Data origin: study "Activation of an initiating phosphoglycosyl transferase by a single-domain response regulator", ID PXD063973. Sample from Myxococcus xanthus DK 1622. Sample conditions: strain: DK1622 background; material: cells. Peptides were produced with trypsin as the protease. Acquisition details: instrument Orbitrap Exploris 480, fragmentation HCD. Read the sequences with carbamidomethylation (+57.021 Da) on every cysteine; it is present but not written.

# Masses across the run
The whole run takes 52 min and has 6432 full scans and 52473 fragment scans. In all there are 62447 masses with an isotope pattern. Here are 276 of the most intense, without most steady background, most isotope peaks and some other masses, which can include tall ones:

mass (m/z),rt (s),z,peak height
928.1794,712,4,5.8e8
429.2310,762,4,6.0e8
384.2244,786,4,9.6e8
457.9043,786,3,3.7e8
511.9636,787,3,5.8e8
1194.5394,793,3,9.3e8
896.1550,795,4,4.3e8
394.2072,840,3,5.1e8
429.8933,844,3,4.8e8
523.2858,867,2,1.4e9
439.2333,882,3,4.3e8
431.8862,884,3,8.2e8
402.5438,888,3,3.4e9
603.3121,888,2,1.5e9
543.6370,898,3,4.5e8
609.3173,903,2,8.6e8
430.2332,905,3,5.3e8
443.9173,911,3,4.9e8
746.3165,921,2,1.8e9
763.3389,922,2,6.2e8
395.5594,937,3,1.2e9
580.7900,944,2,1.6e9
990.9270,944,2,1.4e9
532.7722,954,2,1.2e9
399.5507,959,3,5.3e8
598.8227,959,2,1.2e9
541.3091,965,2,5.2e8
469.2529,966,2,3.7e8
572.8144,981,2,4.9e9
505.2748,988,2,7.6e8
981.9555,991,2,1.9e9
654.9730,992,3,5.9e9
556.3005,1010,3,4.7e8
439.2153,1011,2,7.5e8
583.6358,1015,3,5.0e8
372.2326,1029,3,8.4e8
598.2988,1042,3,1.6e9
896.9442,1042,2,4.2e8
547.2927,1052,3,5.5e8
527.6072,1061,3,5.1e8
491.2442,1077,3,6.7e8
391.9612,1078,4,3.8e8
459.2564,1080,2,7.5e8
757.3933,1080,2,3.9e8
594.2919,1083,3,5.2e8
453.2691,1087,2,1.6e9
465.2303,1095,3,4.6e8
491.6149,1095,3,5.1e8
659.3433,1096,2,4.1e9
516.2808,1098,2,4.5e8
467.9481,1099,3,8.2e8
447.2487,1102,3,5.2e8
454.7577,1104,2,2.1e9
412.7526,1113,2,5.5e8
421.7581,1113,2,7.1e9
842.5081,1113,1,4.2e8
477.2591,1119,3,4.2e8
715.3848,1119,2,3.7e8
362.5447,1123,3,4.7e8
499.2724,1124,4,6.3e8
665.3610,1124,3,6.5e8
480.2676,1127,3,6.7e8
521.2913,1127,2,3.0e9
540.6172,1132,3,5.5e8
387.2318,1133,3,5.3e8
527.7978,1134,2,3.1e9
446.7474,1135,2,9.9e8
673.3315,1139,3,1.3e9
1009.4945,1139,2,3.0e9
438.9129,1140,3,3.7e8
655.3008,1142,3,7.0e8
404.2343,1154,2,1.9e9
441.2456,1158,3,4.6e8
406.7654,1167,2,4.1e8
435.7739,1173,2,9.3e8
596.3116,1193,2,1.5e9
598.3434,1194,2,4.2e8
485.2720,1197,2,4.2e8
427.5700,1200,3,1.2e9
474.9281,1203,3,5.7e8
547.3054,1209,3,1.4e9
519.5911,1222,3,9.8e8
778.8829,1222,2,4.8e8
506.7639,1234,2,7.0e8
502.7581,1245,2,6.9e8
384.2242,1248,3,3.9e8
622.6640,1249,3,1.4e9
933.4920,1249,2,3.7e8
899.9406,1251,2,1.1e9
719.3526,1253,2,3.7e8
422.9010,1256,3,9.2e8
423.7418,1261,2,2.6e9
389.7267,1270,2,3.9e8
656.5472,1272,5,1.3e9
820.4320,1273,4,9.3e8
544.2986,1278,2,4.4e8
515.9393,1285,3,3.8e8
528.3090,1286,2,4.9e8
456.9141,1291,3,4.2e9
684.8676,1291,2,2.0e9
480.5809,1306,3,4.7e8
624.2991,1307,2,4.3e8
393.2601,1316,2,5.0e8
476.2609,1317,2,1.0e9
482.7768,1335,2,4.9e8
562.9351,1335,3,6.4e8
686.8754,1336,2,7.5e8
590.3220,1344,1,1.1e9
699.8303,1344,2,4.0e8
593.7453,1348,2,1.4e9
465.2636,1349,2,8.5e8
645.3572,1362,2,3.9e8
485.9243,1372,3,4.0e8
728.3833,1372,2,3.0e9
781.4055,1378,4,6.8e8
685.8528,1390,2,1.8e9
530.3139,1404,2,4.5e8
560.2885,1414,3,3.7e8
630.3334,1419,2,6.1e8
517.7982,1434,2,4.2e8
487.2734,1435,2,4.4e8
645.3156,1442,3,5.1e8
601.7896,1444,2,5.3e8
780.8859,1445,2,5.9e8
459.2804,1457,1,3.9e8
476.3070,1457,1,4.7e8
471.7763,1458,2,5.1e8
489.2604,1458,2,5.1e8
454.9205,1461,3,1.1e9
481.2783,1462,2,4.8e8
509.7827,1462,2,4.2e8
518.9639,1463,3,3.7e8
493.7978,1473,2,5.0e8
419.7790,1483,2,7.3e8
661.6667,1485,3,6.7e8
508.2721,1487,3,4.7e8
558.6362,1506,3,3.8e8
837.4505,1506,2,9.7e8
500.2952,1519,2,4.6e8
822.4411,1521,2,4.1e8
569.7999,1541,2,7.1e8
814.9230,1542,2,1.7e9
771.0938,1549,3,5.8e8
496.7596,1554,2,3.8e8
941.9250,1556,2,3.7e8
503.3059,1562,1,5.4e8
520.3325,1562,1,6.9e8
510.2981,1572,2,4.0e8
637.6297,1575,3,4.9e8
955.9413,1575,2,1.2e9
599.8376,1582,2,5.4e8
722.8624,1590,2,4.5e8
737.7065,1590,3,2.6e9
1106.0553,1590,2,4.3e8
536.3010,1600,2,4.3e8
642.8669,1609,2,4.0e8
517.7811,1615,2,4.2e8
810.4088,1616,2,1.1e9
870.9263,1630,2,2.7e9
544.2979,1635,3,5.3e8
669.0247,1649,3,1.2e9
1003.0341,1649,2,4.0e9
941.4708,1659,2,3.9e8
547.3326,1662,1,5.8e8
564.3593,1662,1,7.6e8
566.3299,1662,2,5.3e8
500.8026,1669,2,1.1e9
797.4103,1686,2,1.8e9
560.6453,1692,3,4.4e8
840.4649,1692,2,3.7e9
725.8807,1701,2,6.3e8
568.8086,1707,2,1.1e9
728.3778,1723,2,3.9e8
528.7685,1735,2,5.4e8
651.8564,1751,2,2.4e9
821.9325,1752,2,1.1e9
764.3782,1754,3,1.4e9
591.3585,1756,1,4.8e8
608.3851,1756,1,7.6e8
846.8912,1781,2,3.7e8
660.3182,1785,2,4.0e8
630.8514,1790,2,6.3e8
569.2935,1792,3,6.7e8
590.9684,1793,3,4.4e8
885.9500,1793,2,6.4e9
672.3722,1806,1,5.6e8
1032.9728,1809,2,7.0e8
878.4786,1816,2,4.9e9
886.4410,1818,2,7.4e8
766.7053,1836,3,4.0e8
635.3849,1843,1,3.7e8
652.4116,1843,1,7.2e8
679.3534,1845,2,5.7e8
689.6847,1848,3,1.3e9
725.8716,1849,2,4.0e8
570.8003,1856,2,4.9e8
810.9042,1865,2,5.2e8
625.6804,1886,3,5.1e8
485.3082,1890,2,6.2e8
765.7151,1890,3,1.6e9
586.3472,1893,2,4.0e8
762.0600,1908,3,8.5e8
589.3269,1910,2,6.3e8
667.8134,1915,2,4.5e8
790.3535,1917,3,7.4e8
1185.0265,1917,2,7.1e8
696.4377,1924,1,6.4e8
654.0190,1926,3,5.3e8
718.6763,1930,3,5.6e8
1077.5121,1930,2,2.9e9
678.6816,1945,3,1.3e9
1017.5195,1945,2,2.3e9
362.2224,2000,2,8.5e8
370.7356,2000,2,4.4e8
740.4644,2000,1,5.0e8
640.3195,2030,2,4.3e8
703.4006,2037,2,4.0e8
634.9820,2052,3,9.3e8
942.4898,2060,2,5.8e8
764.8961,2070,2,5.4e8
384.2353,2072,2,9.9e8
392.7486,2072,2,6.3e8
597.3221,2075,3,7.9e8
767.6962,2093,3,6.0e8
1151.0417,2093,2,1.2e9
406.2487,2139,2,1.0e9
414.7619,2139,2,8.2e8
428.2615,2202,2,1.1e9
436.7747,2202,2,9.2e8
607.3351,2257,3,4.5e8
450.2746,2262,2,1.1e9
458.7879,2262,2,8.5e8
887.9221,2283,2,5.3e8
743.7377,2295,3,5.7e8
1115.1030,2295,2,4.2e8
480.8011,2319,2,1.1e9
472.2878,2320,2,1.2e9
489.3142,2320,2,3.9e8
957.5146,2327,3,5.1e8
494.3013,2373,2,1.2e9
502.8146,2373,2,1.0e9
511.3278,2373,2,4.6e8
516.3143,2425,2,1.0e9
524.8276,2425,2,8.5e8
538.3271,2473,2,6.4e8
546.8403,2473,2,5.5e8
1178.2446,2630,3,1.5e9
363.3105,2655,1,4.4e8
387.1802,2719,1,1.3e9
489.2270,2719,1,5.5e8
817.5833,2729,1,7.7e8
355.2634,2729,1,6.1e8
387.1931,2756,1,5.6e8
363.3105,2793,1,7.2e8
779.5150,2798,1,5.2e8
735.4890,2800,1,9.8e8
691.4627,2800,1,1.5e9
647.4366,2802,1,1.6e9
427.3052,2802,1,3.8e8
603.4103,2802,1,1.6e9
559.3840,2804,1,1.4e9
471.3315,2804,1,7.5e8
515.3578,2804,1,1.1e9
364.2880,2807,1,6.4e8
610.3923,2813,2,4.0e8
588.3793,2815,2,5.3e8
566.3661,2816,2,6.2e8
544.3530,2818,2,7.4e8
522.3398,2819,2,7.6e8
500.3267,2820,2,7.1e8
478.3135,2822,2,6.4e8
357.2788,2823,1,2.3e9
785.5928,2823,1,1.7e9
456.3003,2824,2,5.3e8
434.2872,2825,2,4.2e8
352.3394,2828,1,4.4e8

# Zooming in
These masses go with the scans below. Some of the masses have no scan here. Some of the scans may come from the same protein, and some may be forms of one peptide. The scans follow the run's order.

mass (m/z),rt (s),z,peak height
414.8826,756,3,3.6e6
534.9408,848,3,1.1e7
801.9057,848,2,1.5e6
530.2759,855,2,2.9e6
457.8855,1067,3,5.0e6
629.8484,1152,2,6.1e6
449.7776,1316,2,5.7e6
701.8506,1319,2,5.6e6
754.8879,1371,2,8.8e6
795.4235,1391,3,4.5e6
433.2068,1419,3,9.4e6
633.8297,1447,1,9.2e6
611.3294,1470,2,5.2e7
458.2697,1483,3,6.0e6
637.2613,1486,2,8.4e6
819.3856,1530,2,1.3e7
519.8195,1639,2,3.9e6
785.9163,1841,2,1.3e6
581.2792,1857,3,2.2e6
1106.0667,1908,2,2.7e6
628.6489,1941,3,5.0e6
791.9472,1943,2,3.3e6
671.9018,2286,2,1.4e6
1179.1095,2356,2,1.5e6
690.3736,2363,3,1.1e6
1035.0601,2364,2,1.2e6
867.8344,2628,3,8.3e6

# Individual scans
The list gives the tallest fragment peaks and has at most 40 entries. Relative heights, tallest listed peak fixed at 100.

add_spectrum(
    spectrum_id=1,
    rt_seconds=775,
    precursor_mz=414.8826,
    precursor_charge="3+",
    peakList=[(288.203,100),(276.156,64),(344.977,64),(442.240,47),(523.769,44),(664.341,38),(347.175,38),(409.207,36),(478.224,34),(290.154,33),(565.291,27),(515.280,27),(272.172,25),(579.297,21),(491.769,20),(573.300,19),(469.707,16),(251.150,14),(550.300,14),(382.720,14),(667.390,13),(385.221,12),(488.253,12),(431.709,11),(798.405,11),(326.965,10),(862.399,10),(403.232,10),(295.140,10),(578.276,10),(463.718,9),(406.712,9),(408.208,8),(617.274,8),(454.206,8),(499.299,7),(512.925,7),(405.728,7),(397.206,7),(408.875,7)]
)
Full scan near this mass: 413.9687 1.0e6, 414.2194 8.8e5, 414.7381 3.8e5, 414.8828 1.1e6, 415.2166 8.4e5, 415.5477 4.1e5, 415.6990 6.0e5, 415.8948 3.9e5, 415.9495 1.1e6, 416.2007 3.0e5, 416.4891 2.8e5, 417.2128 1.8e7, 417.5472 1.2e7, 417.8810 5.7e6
Call: RVEGHNFDIR
Reliability: 99%
Source protein: Protein translocase subunit SecA (secA, Q1D1H8)
Fragment assignments:
- 288.203: y(2)
- 290.154: b(5)++
- 347.175: b(6)++
- 385.221: b(3)
- 403.232: y(3)
- 408.875: parent-H2O+++
- 409.207: parent-NH3+++
- 442.240: b(4)
- 469.707: b(8)-NH3++
- 478.224: b(8)++
- 550.300: y(4)
- 579.297: b(5)
- 664.341: y(5)

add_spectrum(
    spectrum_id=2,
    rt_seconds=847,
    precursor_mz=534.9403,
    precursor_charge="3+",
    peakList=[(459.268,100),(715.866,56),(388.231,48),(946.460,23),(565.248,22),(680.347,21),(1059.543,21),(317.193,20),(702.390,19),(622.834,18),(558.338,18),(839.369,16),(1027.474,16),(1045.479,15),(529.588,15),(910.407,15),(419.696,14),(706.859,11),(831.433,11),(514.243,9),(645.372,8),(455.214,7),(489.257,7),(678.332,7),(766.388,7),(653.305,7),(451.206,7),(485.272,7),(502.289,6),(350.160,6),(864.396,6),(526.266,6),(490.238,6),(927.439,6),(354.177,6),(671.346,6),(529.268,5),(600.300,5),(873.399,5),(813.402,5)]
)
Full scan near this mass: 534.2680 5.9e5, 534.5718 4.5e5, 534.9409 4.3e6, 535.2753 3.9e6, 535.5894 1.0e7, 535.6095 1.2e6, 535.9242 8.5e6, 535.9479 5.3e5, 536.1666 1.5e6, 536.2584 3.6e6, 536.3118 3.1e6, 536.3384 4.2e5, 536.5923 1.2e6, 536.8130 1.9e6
Call: ATADGKLDEGSVAAAAR
Reliability: 99%
Source protein: Protein translocase subunit SecA (secA, Q1D1H8)
Fragment assignments:
- 317.193: y(3)
- 388.231: y(4)
- 459.268: y(5)
- 514.243: b(11)-H2O++
- 526.266: b(6)-H2O
- 529.268: parent-NH3+++
- 558.338: y(6)
- 622.834: y(13)++
- 645.372: y(7)
- 671.346: y(14)-H2O++
- 680.347: y(14)++
- 702.390: y(8)
- 706.859: y(15)-H2O++
- 715.866: y(15)++
- 766.388: y(16)++
- 831.433: y(9)
- 946.460: y(10)
- 1027.474: b(11)-H2O
- 1045.479: b(11)
- 1059.543: y(11)

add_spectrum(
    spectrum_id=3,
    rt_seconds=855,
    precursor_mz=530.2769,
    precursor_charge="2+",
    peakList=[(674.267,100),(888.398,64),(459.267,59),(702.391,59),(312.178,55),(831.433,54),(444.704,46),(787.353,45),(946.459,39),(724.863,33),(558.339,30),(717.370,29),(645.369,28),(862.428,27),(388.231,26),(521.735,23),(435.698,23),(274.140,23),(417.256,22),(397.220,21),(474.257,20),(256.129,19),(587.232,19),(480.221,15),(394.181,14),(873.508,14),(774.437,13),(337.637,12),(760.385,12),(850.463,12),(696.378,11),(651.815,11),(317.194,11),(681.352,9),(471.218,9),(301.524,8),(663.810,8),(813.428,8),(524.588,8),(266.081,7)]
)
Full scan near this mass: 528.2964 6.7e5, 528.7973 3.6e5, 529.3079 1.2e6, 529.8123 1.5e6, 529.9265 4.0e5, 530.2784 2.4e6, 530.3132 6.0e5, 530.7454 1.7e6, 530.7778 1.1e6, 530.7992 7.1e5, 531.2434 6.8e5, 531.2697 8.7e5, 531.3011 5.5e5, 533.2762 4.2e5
Against scan 2, the neutral mass is about 543.26 Da lighter. The peaks in common include that scan's y(3), y(4), y(5), y(6), y(7), y(8), y(9) and y(10).
Call: LDEGSVAAAAR
Reliability: 99%
Source protein: Protein translocase subunit SecA (secA, Q1D1H8)
Fragment assignments:
- 317.194: y(3)
- 388.231: y(4)
- 459.267: y(5)
- 558.339: y(6)
- 645.369: y(7)
- 702.391: y(8)
- 813.428: y(9)-H2O
- 831.433: y(9)
- 946.459: y(10)

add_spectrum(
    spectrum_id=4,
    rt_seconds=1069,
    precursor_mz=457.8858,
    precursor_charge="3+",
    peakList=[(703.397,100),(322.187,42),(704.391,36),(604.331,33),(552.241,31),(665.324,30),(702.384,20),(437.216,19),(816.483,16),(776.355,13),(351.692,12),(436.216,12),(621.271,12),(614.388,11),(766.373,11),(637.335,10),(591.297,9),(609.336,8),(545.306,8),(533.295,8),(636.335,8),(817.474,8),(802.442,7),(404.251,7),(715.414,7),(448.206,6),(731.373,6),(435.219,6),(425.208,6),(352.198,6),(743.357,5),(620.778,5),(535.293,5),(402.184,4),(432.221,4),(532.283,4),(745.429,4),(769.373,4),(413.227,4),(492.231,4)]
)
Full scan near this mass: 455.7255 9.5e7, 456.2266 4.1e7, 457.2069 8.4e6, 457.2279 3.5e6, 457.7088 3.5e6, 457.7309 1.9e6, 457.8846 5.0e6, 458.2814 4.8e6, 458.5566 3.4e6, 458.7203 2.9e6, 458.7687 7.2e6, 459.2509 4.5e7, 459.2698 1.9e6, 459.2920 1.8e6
Call: LQDKDFDEFSK
Reliability: 60%
Source protein: Phosphate/phosphite/phosphonate ABC transporter substrate-binding protein (MXAN_4560, Q1D3P5), if the peptide is right
Fragment assignments:
- 620.778: y(10)-H2O++
- 621.271: y(10)-NH3++
Another precursor seems to contribute: VLVAESGLK/2 at m/z 458.28, with y(4) 404.251, y(5) 533.295, y(6) 604.331, y(7) 703.397, y(8) 816.483

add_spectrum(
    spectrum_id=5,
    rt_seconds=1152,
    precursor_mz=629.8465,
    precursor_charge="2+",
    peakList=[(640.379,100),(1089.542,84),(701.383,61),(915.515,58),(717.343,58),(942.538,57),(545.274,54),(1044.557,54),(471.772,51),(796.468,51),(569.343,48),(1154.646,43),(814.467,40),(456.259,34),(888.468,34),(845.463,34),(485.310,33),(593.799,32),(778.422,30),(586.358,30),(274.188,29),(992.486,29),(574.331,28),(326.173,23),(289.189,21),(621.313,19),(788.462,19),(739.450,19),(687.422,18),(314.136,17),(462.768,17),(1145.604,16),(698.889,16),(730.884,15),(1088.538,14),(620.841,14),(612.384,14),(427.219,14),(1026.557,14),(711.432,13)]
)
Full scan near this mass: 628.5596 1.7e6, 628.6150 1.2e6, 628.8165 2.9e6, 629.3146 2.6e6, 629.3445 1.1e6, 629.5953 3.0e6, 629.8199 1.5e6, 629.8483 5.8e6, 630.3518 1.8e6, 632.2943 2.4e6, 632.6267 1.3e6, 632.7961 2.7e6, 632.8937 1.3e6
Call: LTETLDTPVAAK
Reliability: 99%
Source protein: Phosphate/phosphite/phosphonate ABC transporter substrate-binding protein (MXAN_4560, Q1D3P5)
Fragment assignments:
- 289.189: y(3)
- 314.136: internal DTP
- 326.173: b(3)-H2O
- 427.219: b(4)-H2O
- 485.310: y(5)
- 586.358: y(6)
- 620.841: parent-H2O++
- 701.383: y(7)
- 814.467: y(8)
- 915.515: y(9)
- 1026.557: y(10)-H2O
- 1044.557: y(10)
- 1145.604: y(11)

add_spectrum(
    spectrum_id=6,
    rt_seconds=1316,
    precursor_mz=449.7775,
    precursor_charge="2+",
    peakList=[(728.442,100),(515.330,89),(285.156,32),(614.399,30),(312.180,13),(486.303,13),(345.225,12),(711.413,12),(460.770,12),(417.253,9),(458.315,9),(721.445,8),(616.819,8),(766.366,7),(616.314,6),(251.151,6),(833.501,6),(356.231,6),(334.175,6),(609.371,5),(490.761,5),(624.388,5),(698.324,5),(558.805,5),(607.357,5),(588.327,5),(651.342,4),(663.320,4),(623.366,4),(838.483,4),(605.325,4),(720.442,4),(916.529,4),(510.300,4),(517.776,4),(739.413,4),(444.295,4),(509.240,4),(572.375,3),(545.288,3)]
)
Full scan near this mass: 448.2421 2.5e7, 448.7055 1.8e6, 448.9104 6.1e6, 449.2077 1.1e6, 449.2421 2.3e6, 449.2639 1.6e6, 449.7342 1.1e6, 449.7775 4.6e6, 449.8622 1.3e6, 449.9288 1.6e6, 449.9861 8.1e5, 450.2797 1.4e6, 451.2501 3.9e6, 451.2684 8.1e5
Call: AVNVGLGLR
Reliability: 99%
Source protein: Outer membrane beta-barrel domain-containing protein (MXAN_1329, Q1DCN7)
Fragment assignments:
- 285.156: b(3)
- 345.225: y(3)
- 515.330: y(5)
- 614.399: y(6)
- 711.413: y(7)-NH3
- 728.442: y(7)

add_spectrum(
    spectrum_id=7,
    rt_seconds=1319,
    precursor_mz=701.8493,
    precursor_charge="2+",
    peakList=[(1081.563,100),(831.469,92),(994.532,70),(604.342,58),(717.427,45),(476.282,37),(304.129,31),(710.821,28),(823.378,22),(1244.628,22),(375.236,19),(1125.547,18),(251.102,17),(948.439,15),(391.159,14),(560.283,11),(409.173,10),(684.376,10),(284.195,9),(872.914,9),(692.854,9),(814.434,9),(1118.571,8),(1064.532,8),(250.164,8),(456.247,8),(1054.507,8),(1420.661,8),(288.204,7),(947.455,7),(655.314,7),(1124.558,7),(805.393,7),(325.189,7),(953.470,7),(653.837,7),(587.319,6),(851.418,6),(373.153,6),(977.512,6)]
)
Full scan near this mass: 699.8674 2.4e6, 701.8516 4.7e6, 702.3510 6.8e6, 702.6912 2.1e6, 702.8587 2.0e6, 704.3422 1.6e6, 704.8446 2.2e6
Call: GTYSYNLQTSLR
Reliability: 99%
Source protein: Outer membrane beta-barrel domain-containing protein (MXAN_1329, Q1DCN7)
Fragment assignments:
- 251.102: internal YS
- 288.204: y(2)
- 304.129: b(3)-H2O
- 375.236: y(3)
- 391.159: b(4)-H2O
- 409.173: b(4)
- 476.282: y(4)
- 587.319: y(5)-NH3
- 604.342: y(5)
- 692.854: parent-H2O++
- 717.427: y(6)
- 814.434: y(7)-NH3
- 831.469: y(7)
- 977.512: y(8)-NH3
- 994.532: y(8)
- 1064.532: y(9)-NH3
- 1081.563: y(9)
- 1244.628: y(10)

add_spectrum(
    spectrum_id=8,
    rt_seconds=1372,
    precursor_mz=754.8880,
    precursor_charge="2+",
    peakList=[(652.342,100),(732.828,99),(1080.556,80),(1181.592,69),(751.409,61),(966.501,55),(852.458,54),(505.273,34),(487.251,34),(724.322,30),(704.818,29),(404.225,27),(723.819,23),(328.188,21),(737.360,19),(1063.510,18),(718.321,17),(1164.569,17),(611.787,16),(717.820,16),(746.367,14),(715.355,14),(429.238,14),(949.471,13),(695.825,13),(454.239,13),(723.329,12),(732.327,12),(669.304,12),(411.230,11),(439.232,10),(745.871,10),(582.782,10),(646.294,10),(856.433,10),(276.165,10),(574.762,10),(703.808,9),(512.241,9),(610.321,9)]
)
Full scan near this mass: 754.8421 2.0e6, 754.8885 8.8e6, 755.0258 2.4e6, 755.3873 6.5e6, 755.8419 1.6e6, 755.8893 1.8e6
Call: LDVTNNTVFTGATR
Reliability: 99%
Source protein: Outer membrane beta-barrel domain-containing protein (MXAN_1329, Q1DCN7)
Fragment assignments:
- 276.165: y(2)
- 328.188: b(3)
- 404.225: y(4)
- 429.238: b(4)
- 505.273: y(5)
- 582.782: y(11)-NH3++
- 652.342: y(6)
- 746.367: parent-NH3++
- 751.409: y(7)
- 852.458: y(8)
- 949.471: y(9)-NH3
- 966.501: y(9)
- 1063.510: y(10)-NH3
- 1080.556: y(10)
- 1164.569: y(11)-NH3
- 1181.592: y(11)

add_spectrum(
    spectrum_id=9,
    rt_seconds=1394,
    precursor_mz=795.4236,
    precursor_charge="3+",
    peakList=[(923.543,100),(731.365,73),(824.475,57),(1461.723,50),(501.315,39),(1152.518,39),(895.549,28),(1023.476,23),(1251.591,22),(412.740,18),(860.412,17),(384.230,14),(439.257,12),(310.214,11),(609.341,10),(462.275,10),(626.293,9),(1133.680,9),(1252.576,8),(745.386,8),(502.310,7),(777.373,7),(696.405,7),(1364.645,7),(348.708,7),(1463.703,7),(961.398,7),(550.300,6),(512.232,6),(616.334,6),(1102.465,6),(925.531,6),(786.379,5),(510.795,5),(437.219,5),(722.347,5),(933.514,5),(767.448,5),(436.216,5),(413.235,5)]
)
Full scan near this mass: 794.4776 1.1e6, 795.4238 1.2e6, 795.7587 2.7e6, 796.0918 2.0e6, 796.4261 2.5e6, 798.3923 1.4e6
Call: RQVLAAGAGVPLVEYDEDPKTR
Reliability: 99%
Source protein: Protein translocase subunit SecA (secA, Q1D1H8)
Fragment assignments:
- 310.214: internal VPL
- 348.708: b(7)++
- 384.230: b(3)
- 412.740: b(9)++
- 439.257: internal PLVE
- 462.275: b(10)++
- 501.315: y(4)
- 510.795: b(11)++
- 616.334: y(5)
- 626.293: y(10)++
- 731.365: y(12)++
- 745.386: y(6)
- 767.448: b(8)
- 824.475: b(9)
- 860.412: y(7)
- 895.549: a(10)
- 923.543: b(10)
- 1023.476: y(8)
- 1133.680: b(12)
- 1152.518: y(9)
- 1251.591: y(10)
- 1461.723: y(12)

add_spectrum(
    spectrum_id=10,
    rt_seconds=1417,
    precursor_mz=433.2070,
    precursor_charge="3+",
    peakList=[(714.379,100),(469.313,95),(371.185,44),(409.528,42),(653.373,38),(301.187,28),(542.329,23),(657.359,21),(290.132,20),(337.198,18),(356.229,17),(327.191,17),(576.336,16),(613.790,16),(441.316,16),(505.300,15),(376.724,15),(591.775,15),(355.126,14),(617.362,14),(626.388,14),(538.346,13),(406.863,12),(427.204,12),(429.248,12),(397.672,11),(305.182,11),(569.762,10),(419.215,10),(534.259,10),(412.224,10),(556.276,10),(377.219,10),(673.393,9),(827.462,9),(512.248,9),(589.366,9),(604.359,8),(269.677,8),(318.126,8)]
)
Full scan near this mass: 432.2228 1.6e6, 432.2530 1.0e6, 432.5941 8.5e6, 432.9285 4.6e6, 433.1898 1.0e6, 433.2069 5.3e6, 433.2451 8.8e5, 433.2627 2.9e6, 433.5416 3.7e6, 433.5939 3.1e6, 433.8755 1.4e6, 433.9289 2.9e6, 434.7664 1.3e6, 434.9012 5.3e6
Call: unidentified
Several fragments fit a peptide of similar m/z: KAVGILGDLQGPK/3 at m/z 432.59, with y(3) 301.187, b(4) 356.229, y(4) 429.248, b(5) 469.313, y(5) 542.329, y(6) 657.359, y(7) 714.379, y(8) 827.462

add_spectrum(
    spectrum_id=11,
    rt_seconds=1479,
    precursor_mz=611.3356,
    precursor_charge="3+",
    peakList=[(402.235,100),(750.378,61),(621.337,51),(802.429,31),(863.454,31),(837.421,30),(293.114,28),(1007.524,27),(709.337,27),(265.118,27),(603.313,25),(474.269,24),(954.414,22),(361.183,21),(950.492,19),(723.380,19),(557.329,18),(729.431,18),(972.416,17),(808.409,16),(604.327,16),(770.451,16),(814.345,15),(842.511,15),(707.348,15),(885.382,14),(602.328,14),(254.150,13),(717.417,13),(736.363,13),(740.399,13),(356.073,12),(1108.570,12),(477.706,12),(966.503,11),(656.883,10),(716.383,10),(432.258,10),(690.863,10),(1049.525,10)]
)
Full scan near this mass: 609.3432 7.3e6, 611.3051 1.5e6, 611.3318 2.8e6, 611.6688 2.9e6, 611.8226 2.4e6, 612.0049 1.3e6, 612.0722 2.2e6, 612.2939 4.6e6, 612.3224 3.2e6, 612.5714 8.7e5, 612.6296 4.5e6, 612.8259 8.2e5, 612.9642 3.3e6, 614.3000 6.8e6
Call: YEVQGTQALLTIDRPK
Reliability: 90%
Source protein: Enoyl-CoA hydratase/isomerase family protein (MXAN_2712, Q1D8U4)
Fragment assignments:
- 265.118: a(2)
- 293.114: b(2)
- 656.883: y(12)++
- 729.431: y(6)
- 770.451: y(14)++
- 842.511: y(7)
Another precursor seems to contribute: MSHVSTGGGASLEFLEGR/3 at m/z 612.29, with y(3) 361.183, y(4) 474.269, y(5) 621.337, y(6) 750.378, y(8) 950.492, b(11) 972.416

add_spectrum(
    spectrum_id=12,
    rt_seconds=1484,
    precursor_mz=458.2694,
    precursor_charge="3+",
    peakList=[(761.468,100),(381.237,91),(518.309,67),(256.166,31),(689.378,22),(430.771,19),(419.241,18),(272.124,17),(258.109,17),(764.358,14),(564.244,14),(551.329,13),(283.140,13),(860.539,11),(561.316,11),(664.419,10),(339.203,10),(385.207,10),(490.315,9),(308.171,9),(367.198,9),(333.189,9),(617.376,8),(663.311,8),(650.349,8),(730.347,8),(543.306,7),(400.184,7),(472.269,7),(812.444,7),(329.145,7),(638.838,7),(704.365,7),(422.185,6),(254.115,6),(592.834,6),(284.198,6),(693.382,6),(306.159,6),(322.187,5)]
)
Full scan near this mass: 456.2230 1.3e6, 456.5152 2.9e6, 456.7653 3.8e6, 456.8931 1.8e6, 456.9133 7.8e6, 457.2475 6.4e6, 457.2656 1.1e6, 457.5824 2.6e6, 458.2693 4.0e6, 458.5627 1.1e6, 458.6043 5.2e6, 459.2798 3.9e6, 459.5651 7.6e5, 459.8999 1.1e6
Call: GAEAALVPLAHVPK
Reliability: 99%
Source protein: Phosphate/phosphite/phosphonate ABC transporter substrate-binding protein (MXAN_4560, Q1D3P5)
Fragment assignments:
- 254.115: internal AEA-H2O
- 256.166: internal AAL
- 258.109: b(3)
- 272.124: internal AEA
- 284.198: internal ALV
- 308.171: internal AHV
- 322.187: internal LAH
- 329.145: b(4)
- 381.237: y(7)++
- 385.207: internal EAAL
- 400.184: b(5)
- 419.241: internal PLAH
- 430.771: y(8)++
- 518.309: internal PLAHV
- 551.329: y(5)
- 664.419: y(6)
- 761.468: y(7)
- 860.539: y(8)

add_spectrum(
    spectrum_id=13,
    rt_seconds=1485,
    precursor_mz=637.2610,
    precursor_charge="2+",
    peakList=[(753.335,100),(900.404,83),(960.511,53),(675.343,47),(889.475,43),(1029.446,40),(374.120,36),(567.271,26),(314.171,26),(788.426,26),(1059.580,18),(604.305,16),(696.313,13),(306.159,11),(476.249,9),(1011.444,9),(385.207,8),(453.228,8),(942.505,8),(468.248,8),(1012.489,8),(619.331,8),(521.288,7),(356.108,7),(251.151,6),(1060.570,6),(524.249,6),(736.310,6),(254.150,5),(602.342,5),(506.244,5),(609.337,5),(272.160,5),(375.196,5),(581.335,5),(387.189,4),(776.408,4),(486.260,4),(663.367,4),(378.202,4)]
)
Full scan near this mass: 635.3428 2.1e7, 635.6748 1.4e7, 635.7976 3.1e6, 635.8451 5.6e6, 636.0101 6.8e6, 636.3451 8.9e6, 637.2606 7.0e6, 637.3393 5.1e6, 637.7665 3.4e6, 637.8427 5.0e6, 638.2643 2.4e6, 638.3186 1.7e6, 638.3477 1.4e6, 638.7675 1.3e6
Call: DEEFGENFMR
Reliability: 99%
Source protein: Protein translocase subunit SecA (secA, Q1D1H8)
Fragment assignments:
- 306.159: y(2)
- 356.108: b(3)-H2O
- 374.120: b(3)
- 453.228: y(3)
- 567.271: y(4)
- 696.313: y(5)
- 736.310: y(6)-NH3
- 753.335: y(6)
- 900.404: y(7)
- 1011.444: y(8)-H2O
- 1029.446: y(8)
Another precursor seems to contribute: DVVATLAQTAER/2 at m/z 637.34, with b(3) 314.171, y(3) 375.196, b(4) 385.207, y(4) 476.249, b(5) 486.260, y(5) 604.305, y(6) 675.343, y(7) 788.426, y(8) 889.475, y(9) 960.511, y(10) 1059.580

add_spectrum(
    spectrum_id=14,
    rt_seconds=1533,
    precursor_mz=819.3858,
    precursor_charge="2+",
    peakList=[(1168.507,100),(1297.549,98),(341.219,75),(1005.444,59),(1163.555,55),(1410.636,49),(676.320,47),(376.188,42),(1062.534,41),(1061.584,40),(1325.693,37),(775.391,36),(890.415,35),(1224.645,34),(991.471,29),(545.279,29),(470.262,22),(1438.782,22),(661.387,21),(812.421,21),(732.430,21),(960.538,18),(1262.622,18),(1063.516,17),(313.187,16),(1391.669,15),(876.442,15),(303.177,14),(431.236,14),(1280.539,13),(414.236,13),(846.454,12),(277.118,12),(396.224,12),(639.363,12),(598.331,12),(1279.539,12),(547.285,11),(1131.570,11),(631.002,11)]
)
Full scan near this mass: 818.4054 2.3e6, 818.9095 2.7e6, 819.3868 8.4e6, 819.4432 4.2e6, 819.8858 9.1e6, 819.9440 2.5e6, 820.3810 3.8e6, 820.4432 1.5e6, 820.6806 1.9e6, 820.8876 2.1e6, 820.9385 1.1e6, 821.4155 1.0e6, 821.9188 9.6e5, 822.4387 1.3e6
Call: NLLEYDDVMNQQR
Reliability: 99%
Source protein: Protein translocase subunit SecA (secA, Q1D1H8)
Fragment assignments:
- 303.177: y(2)
- 341.219: b(3)
- 431.236: y(3)
- 470.262: b(4)
- 545.279: y(4)
- 676.320: y(5)
- 775.391: y(6)
- 890.415: y(7)
- 1005.444: y(8)
- 1168.507: y(9)
- 1279.539: y(10)-H2O
- 1280.539: y(10)-H2O M+1
- 1297.549: y(10)
- 1410.636: y(11)

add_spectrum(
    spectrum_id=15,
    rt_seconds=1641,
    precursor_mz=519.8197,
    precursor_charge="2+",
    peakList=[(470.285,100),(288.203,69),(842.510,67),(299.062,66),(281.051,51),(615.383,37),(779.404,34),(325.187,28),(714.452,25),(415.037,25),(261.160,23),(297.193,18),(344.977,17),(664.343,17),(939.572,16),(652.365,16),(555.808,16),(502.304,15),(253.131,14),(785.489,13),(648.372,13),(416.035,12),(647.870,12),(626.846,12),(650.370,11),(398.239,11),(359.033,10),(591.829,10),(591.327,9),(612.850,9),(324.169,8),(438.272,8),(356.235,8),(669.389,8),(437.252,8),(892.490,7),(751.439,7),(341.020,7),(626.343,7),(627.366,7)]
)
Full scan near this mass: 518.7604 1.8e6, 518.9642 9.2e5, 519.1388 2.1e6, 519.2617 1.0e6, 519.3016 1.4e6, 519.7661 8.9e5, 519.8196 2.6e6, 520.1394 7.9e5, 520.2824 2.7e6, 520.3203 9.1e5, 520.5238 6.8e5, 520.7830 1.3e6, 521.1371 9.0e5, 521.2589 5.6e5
Call: VPGAVLVDLR
Reliability: 99%
Source protein: Phosphate/phosphite/phosphonate ABC transporter substrate-binding protein (MXAN_4560, Q1D3P5)
Fragment assignments:
- 288.203: y(2)
- 297.193: a(4)
- 325.187: b(4)
- 438.272: internal PGAVL
- 470.285: y(9)++
- 502.304: y(4)
- 615.383: y(5)
- 714.452: y(6)
- 751.439: b(8)
- 785.489: y(7)
- 842.510: y(8)
- 939.572: y(9)

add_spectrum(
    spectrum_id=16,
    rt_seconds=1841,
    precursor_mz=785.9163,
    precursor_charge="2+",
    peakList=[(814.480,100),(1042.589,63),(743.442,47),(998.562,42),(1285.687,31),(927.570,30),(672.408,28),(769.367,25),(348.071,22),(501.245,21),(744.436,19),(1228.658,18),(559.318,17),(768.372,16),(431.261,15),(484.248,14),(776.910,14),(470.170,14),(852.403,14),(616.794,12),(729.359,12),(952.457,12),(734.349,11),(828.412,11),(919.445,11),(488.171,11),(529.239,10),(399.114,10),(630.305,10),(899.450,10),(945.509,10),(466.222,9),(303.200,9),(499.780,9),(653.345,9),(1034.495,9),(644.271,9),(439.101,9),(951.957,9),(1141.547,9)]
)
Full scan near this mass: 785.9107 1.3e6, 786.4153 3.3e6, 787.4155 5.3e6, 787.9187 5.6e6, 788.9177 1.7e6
Call: GVEGWDIAALQQGVK
Reliability: 99%
Source protein: Protein translocase subunit SecA (secA, Q1D1H8)
Fragment assignments:
- 303.200: y(3)
- 431.261: y(4)
- 501.245: a(5)
- 529.239: b(5)
- 559.318: y(5)
- 644.271: b(6)
- 672.408: y(6)
- 743.442: y(7)
- 776.910: parent-H2O++
- 814.480: y(8)
- 927.570: y(9)
- 1042.589: y(10)
- 1228.658: y(11)
- 1285.687: y(12)

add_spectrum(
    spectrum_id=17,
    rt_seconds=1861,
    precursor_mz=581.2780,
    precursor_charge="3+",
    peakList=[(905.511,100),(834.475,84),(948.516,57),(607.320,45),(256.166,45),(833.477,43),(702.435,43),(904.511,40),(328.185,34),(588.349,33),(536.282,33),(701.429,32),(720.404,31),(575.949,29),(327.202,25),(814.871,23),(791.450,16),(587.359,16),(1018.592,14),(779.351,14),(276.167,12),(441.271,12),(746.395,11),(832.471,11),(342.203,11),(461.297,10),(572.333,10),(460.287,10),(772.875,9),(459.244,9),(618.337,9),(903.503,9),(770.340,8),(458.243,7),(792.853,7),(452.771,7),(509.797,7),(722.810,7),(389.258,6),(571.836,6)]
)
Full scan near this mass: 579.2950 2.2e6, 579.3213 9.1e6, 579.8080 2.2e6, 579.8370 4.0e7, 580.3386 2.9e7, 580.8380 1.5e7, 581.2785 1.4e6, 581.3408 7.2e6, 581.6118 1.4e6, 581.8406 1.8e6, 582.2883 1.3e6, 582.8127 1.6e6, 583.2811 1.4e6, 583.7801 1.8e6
Call: unknown
Several fragments fit a peptide of similar m/z: AAIAMIQALTR/2 at m/z 579.84, with b(3) 256.166, y(2) 276.167, b(4) 327.202, b(5) 458.243, y(4) 460.287, y(5) 588.349, y(6) 701.429, y(7) 832.471, y(8) 903.503

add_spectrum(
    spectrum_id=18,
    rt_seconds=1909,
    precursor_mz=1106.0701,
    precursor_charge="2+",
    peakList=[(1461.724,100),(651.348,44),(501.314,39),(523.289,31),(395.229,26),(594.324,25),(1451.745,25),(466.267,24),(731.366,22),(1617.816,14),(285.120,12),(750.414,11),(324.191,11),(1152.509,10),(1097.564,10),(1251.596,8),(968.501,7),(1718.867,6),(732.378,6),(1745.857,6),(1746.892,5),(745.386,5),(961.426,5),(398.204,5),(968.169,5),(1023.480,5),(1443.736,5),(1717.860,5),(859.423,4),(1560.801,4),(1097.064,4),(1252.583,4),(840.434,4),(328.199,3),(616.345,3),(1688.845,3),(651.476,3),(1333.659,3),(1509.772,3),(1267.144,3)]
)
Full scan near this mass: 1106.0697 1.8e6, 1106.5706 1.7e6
Compared with scan 9, this peptide measures about 173.12 Da lighter. The peaks in common include that scan's y(4), y(5), y(6), y(8), y(9), y(10), y(12) and y(12)++. Shifted by that mass: that scan's b(8) to 594.324 (b(7) here), b(9) to 651.348 (b(8) here), b(10) to 750.414 (b(9) here).
Call: (pyro)-QVLAAGAGVPLVEYDEDPKTR
Reliability: 99%
Source protein: Protein translocase subunit SecA (secA, Q1D1H8)
Fragment assignments:
- 324.191: b(3)
- 395.229: b(4)
- 466.267: b(5)
- 501.314: y(4)
- 523.289: b(6)
- 594.324: b(7)
- 616.345: y(5)
- 651.348: b(8)
- 731.366: y(12)++
- 745.386: y(6)
- 750.414: b(9)
- 968.501: b(19)++
- 1023.480: y(8)
- 1097.064: parent-H2O++
- 1097.564: parent-NH3++
- 1152.509: y(9)
- 1251.596: y(10)
- 1461.724: y(12)
- 1560.801: y(13)
- 1617.816: y(14)
- 1688.845: y(15)
- 1745.857: y(16)

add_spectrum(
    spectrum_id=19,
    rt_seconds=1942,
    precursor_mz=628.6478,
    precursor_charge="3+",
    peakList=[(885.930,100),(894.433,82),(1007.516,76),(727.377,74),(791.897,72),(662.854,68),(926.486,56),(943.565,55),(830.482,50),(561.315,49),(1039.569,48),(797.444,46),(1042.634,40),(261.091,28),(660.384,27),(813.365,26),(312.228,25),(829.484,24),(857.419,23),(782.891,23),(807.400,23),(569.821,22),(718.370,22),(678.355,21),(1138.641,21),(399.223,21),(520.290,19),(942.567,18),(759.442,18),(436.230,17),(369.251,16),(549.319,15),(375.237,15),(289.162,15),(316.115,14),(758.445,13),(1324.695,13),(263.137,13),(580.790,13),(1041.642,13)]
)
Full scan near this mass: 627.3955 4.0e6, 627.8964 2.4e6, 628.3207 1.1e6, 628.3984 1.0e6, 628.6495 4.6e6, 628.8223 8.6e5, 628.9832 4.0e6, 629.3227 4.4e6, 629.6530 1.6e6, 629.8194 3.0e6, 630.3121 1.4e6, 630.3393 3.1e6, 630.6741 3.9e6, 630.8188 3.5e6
Call: LGMEEGEVIEHVWLSR
Reliability: 99%
Source protein: Protein translocase subunit SecA (secA, Q1D1H8)
Fragment assignments:
- 261.091: internal ME
- 316.115: internal EEG
- 375.237: y(3)
- 399.223: y(6)++
- 520.290: y(8)++
- 561.315: y(4)
- 569.821: y(9)++
- 660.384: y(5)
- 662.854: y(11)++
- 718.370: y(12)-H2O++
- 727.377: y(12)++
- 782.891: y(13)-H2O++
- 791.897: y(13)++
- 797.444: y(6)
- 857.419: y(14)++
- 885.930: y(15)++
- 926.486: y(7)
- 1039.569: y(8)
- 1138.641: y(9)
- 1324.695: y(11)
Another precursor seems to contribute: TFLSEELFGGR/2 at m/z 628.32, with y(3) 289.162, y(4) 436.230, y(5) 549.319, y(6) 678.355, y(7) 807.400, y(8) 894.433, y(9) 1007.516

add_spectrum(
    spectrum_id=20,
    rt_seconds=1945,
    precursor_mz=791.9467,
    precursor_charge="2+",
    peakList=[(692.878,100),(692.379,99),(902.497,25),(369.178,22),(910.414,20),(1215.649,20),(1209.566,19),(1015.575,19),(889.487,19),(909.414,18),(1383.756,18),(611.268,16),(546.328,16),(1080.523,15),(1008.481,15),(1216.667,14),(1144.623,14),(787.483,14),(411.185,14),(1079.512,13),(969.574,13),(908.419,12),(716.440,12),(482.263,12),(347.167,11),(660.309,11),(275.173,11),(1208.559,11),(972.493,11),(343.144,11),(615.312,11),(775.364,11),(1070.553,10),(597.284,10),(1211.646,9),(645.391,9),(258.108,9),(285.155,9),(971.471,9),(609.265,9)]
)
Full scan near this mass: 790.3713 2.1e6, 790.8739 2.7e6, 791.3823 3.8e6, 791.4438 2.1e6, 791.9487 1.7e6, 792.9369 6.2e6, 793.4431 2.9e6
Call: VVPAAELDAAVGTLAGK via the M+1 peak
Reliability: 99%
Source protein: Enoyl-CoA hydratase/isomerase family protein (MXAN_2712, Q1D8U4)
Fragment assignments:
- 258.108: internal DAA
- 275.173: y(3)
- 369.178: internal PAAE
- 482.263: internal PAAEL
- 546.328: y(6)
- 645.391: y(7)
- 692.379: y(15)++
- 692.878: y(15)++ M+1
- 716.440: y(8)
- 902.497: y(10)
- 1015.575: y(11)
- 1144.623: y(12)
- 1215.649: y(13)
- 1383.756: y(15)

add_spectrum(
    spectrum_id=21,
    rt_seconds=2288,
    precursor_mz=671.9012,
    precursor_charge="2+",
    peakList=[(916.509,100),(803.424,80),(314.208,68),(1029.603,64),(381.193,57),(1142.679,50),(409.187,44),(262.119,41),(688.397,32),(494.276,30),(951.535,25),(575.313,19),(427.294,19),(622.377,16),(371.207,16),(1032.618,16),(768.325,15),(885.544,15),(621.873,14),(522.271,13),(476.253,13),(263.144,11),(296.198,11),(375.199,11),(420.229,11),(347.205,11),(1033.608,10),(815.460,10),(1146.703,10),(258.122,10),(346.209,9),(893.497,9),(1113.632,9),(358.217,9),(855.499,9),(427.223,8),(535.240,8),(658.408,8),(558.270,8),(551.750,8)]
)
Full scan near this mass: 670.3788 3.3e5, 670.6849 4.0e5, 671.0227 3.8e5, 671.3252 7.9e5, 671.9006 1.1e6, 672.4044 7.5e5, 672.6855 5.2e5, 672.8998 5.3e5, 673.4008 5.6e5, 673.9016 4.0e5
Call: TVLLIDLVETAR
Reliability: 99%
Source protein: Frizzy aggregation protein FrzB (frzB, P43499)
Fragment assignments:
- 296.198: b(3)-H2O
- 314.208: b(3)
- 347.205: y(3)
- 427.294: b(4)
- 476.253: y(4)
- 575.313: y(5)
- 688.397: y(6)
- 803.424: y(7)
- 916.509: y(8)
- 1029.603: y(9)
- 1142.679: y(10)

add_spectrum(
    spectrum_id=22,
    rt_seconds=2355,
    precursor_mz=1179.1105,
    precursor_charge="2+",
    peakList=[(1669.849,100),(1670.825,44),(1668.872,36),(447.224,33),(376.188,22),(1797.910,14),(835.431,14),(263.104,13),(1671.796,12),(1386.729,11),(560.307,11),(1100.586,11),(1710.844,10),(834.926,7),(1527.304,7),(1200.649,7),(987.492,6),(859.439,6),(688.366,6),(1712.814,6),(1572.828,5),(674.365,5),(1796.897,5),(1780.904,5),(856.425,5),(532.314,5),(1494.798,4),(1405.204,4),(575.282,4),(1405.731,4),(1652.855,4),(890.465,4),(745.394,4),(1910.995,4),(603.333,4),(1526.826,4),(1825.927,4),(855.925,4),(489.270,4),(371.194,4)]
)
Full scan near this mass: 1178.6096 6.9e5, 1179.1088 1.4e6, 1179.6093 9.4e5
Call: no confident match

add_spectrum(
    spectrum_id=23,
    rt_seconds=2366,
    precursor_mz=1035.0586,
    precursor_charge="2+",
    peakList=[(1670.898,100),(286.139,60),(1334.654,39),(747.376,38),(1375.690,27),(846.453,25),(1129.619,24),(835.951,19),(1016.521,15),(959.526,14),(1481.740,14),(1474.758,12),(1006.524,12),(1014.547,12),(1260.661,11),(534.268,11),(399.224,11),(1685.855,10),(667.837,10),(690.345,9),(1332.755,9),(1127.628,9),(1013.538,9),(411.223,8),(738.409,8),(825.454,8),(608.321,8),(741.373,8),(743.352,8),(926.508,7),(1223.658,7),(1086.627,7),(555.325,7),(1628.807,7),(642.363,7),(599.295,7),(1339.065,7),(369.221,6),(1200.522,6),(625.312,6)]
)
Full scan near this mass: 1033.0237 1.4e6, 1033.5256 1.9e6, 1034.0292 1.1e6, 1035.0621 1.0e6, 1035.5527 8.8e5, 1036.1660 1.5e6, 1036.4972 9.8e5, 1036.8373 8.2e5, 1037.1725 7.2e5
Call: GEVIPVVDMGLLVGGVSQGSR
Reliability: 99%
Source protein: Chemotaxis coupling protein CheW (MXAN_5151, Q1D219)
Fragment assignments:
- 286.139: b(3)
- 399.224: b(4)
- 411.223: internal PVVD
- 534.268: y(5)
- 690.345: y(7)
- 747.376: y(8)
- 835.951: y(17)++
- 846.453: y(9)
- 959.526: y(10)
- 1129.619: y(12)
- 1223.658: b(12)
- 1260.661: y(13)
- 1375.690: y(14)
- 1474.758: y(15)
- 1670.898: y(17)

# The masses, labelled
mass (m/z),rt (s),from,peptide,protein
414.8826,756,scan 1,RVEGHNFDIR,secA
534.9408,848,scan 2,ATADGKLDEGSVAAAAR,secA
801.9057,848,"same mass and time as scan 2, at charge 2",ATADGKLDEGSVAAAAR,secA
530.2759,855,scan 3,LDEGSVAAAAR,secA
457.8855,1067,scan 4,LQDKDFDEFSK (uncertain),"Phosphate/phosphite/phosphonate ABC transporter substrate-binding protein (Q1D3P5), if the peptide is right"
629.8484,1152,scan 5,LTETLDTPVAAK,Phosphate/phosphite/phosphonate ABC transporter substrate-binding protein (Q1D3P5)
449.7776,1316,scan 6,AVNVGLGLR,Outer membrane beta-barrel domain-containing protein (Q1DCN7)
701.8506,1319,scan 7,GTYSYNLQTSLR,Outer membrane beta-barrel domain-containing protein (Q1DCN7)
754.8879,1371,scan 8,LDVTNNTVFTGATR,Outer membrane beta-barrel domain-containing protein (Q1DCN7)
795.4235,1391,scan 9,RQVLAAGAGVPLVEYDEDPKTR,secA
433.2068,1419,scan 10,unknown,-
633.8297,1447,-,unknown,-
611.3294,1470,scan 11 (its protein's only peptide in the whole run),YEVQGTQALLTIDRPK,Enoyl-CoA hydratase/isomerase family protein (Q1D8U4) (rests on one peptide)
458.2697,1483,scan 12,GAEAALVPLAHVPK,Phosphate/phosphite/phosphonate ABC transporter substrate-binding protein (Q1D3P5)
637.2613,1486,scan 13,DEEFGENFMR,secA
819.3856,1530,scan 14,NLLEYDDVMNQQR,secA
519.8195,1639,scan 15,VPGAVLVDLR,Phosphate/phosphite/phosphonate ABC transporter substrate-binding protein (Q1D3P5)
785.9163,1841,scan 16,GVEGWDIAALQQGVK,secA
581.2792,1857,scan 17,unknown,-
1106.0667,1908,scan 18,(pyro)-QVLAAGAGVPLVEYDEDPKTR,secA
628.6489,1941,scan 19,LGMEEGEVIEHVWLSR,secA
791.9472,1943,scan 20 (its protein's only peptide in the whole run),VVPAAELDAAVGTLAGK via the M+1 peak,Enoyl-CoA hydratase/isomerase family protein (Q1D8U4) (rests on one peptide)
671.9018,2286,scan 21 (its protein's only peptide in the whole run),TVLLIDLVETAR,frzB (rests on one peptide)
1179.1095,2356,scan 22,unknown,-
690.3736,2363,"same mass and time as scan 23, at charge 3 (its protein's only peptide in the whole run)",GEVIPVVDMGLLVGGVSQGSR,Chemotaxis coupling protein CheW (Q1D219) (rests on one peptide)
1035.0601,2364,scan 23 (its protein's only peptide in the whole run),GEVIPVVDMGLLVGGVSQGSR,Chemotaxis coupling protein CheW (Q1D219) (rests on one peptide)
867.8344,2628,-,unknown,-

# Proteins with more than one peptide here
- Scans 1, 2, 3, 9, 13, 14, 16, 18 and 19: 9 peptides of Protein translocase subunit SecA (secA, Q1D1H8). These scans cover residues 621-636, 644-653, 655-667, 675-696, 734-748, 782-791 and 890-906 of its 940 residues.
- Scans 5, 12 and 15: 3 peptides of Phosphate/phosphite/phosphonate ABC transporter substrate-binding protein (MXAN_4560, Q1D3P5). These scans cover residues 85-96, 212-225 and 238-247 of its 334 residues. Scan 4 may belong here too.
- Scans 6, 7 and 8: 3 peptides of Outer membrane beta-barrel domain-containing protein (MXAN_1329, Q1DCN7). These scans cover residues 115-126, 195-203 and 214-227 of its 246 residues.
- Scans 11 and 20: 2 peptides of Enoyl-CoA hydratase/isomerase family protein (MXAN_2712, Q1D8U4). These scans cover residues 8-23 and 182-198 of its 260 residues.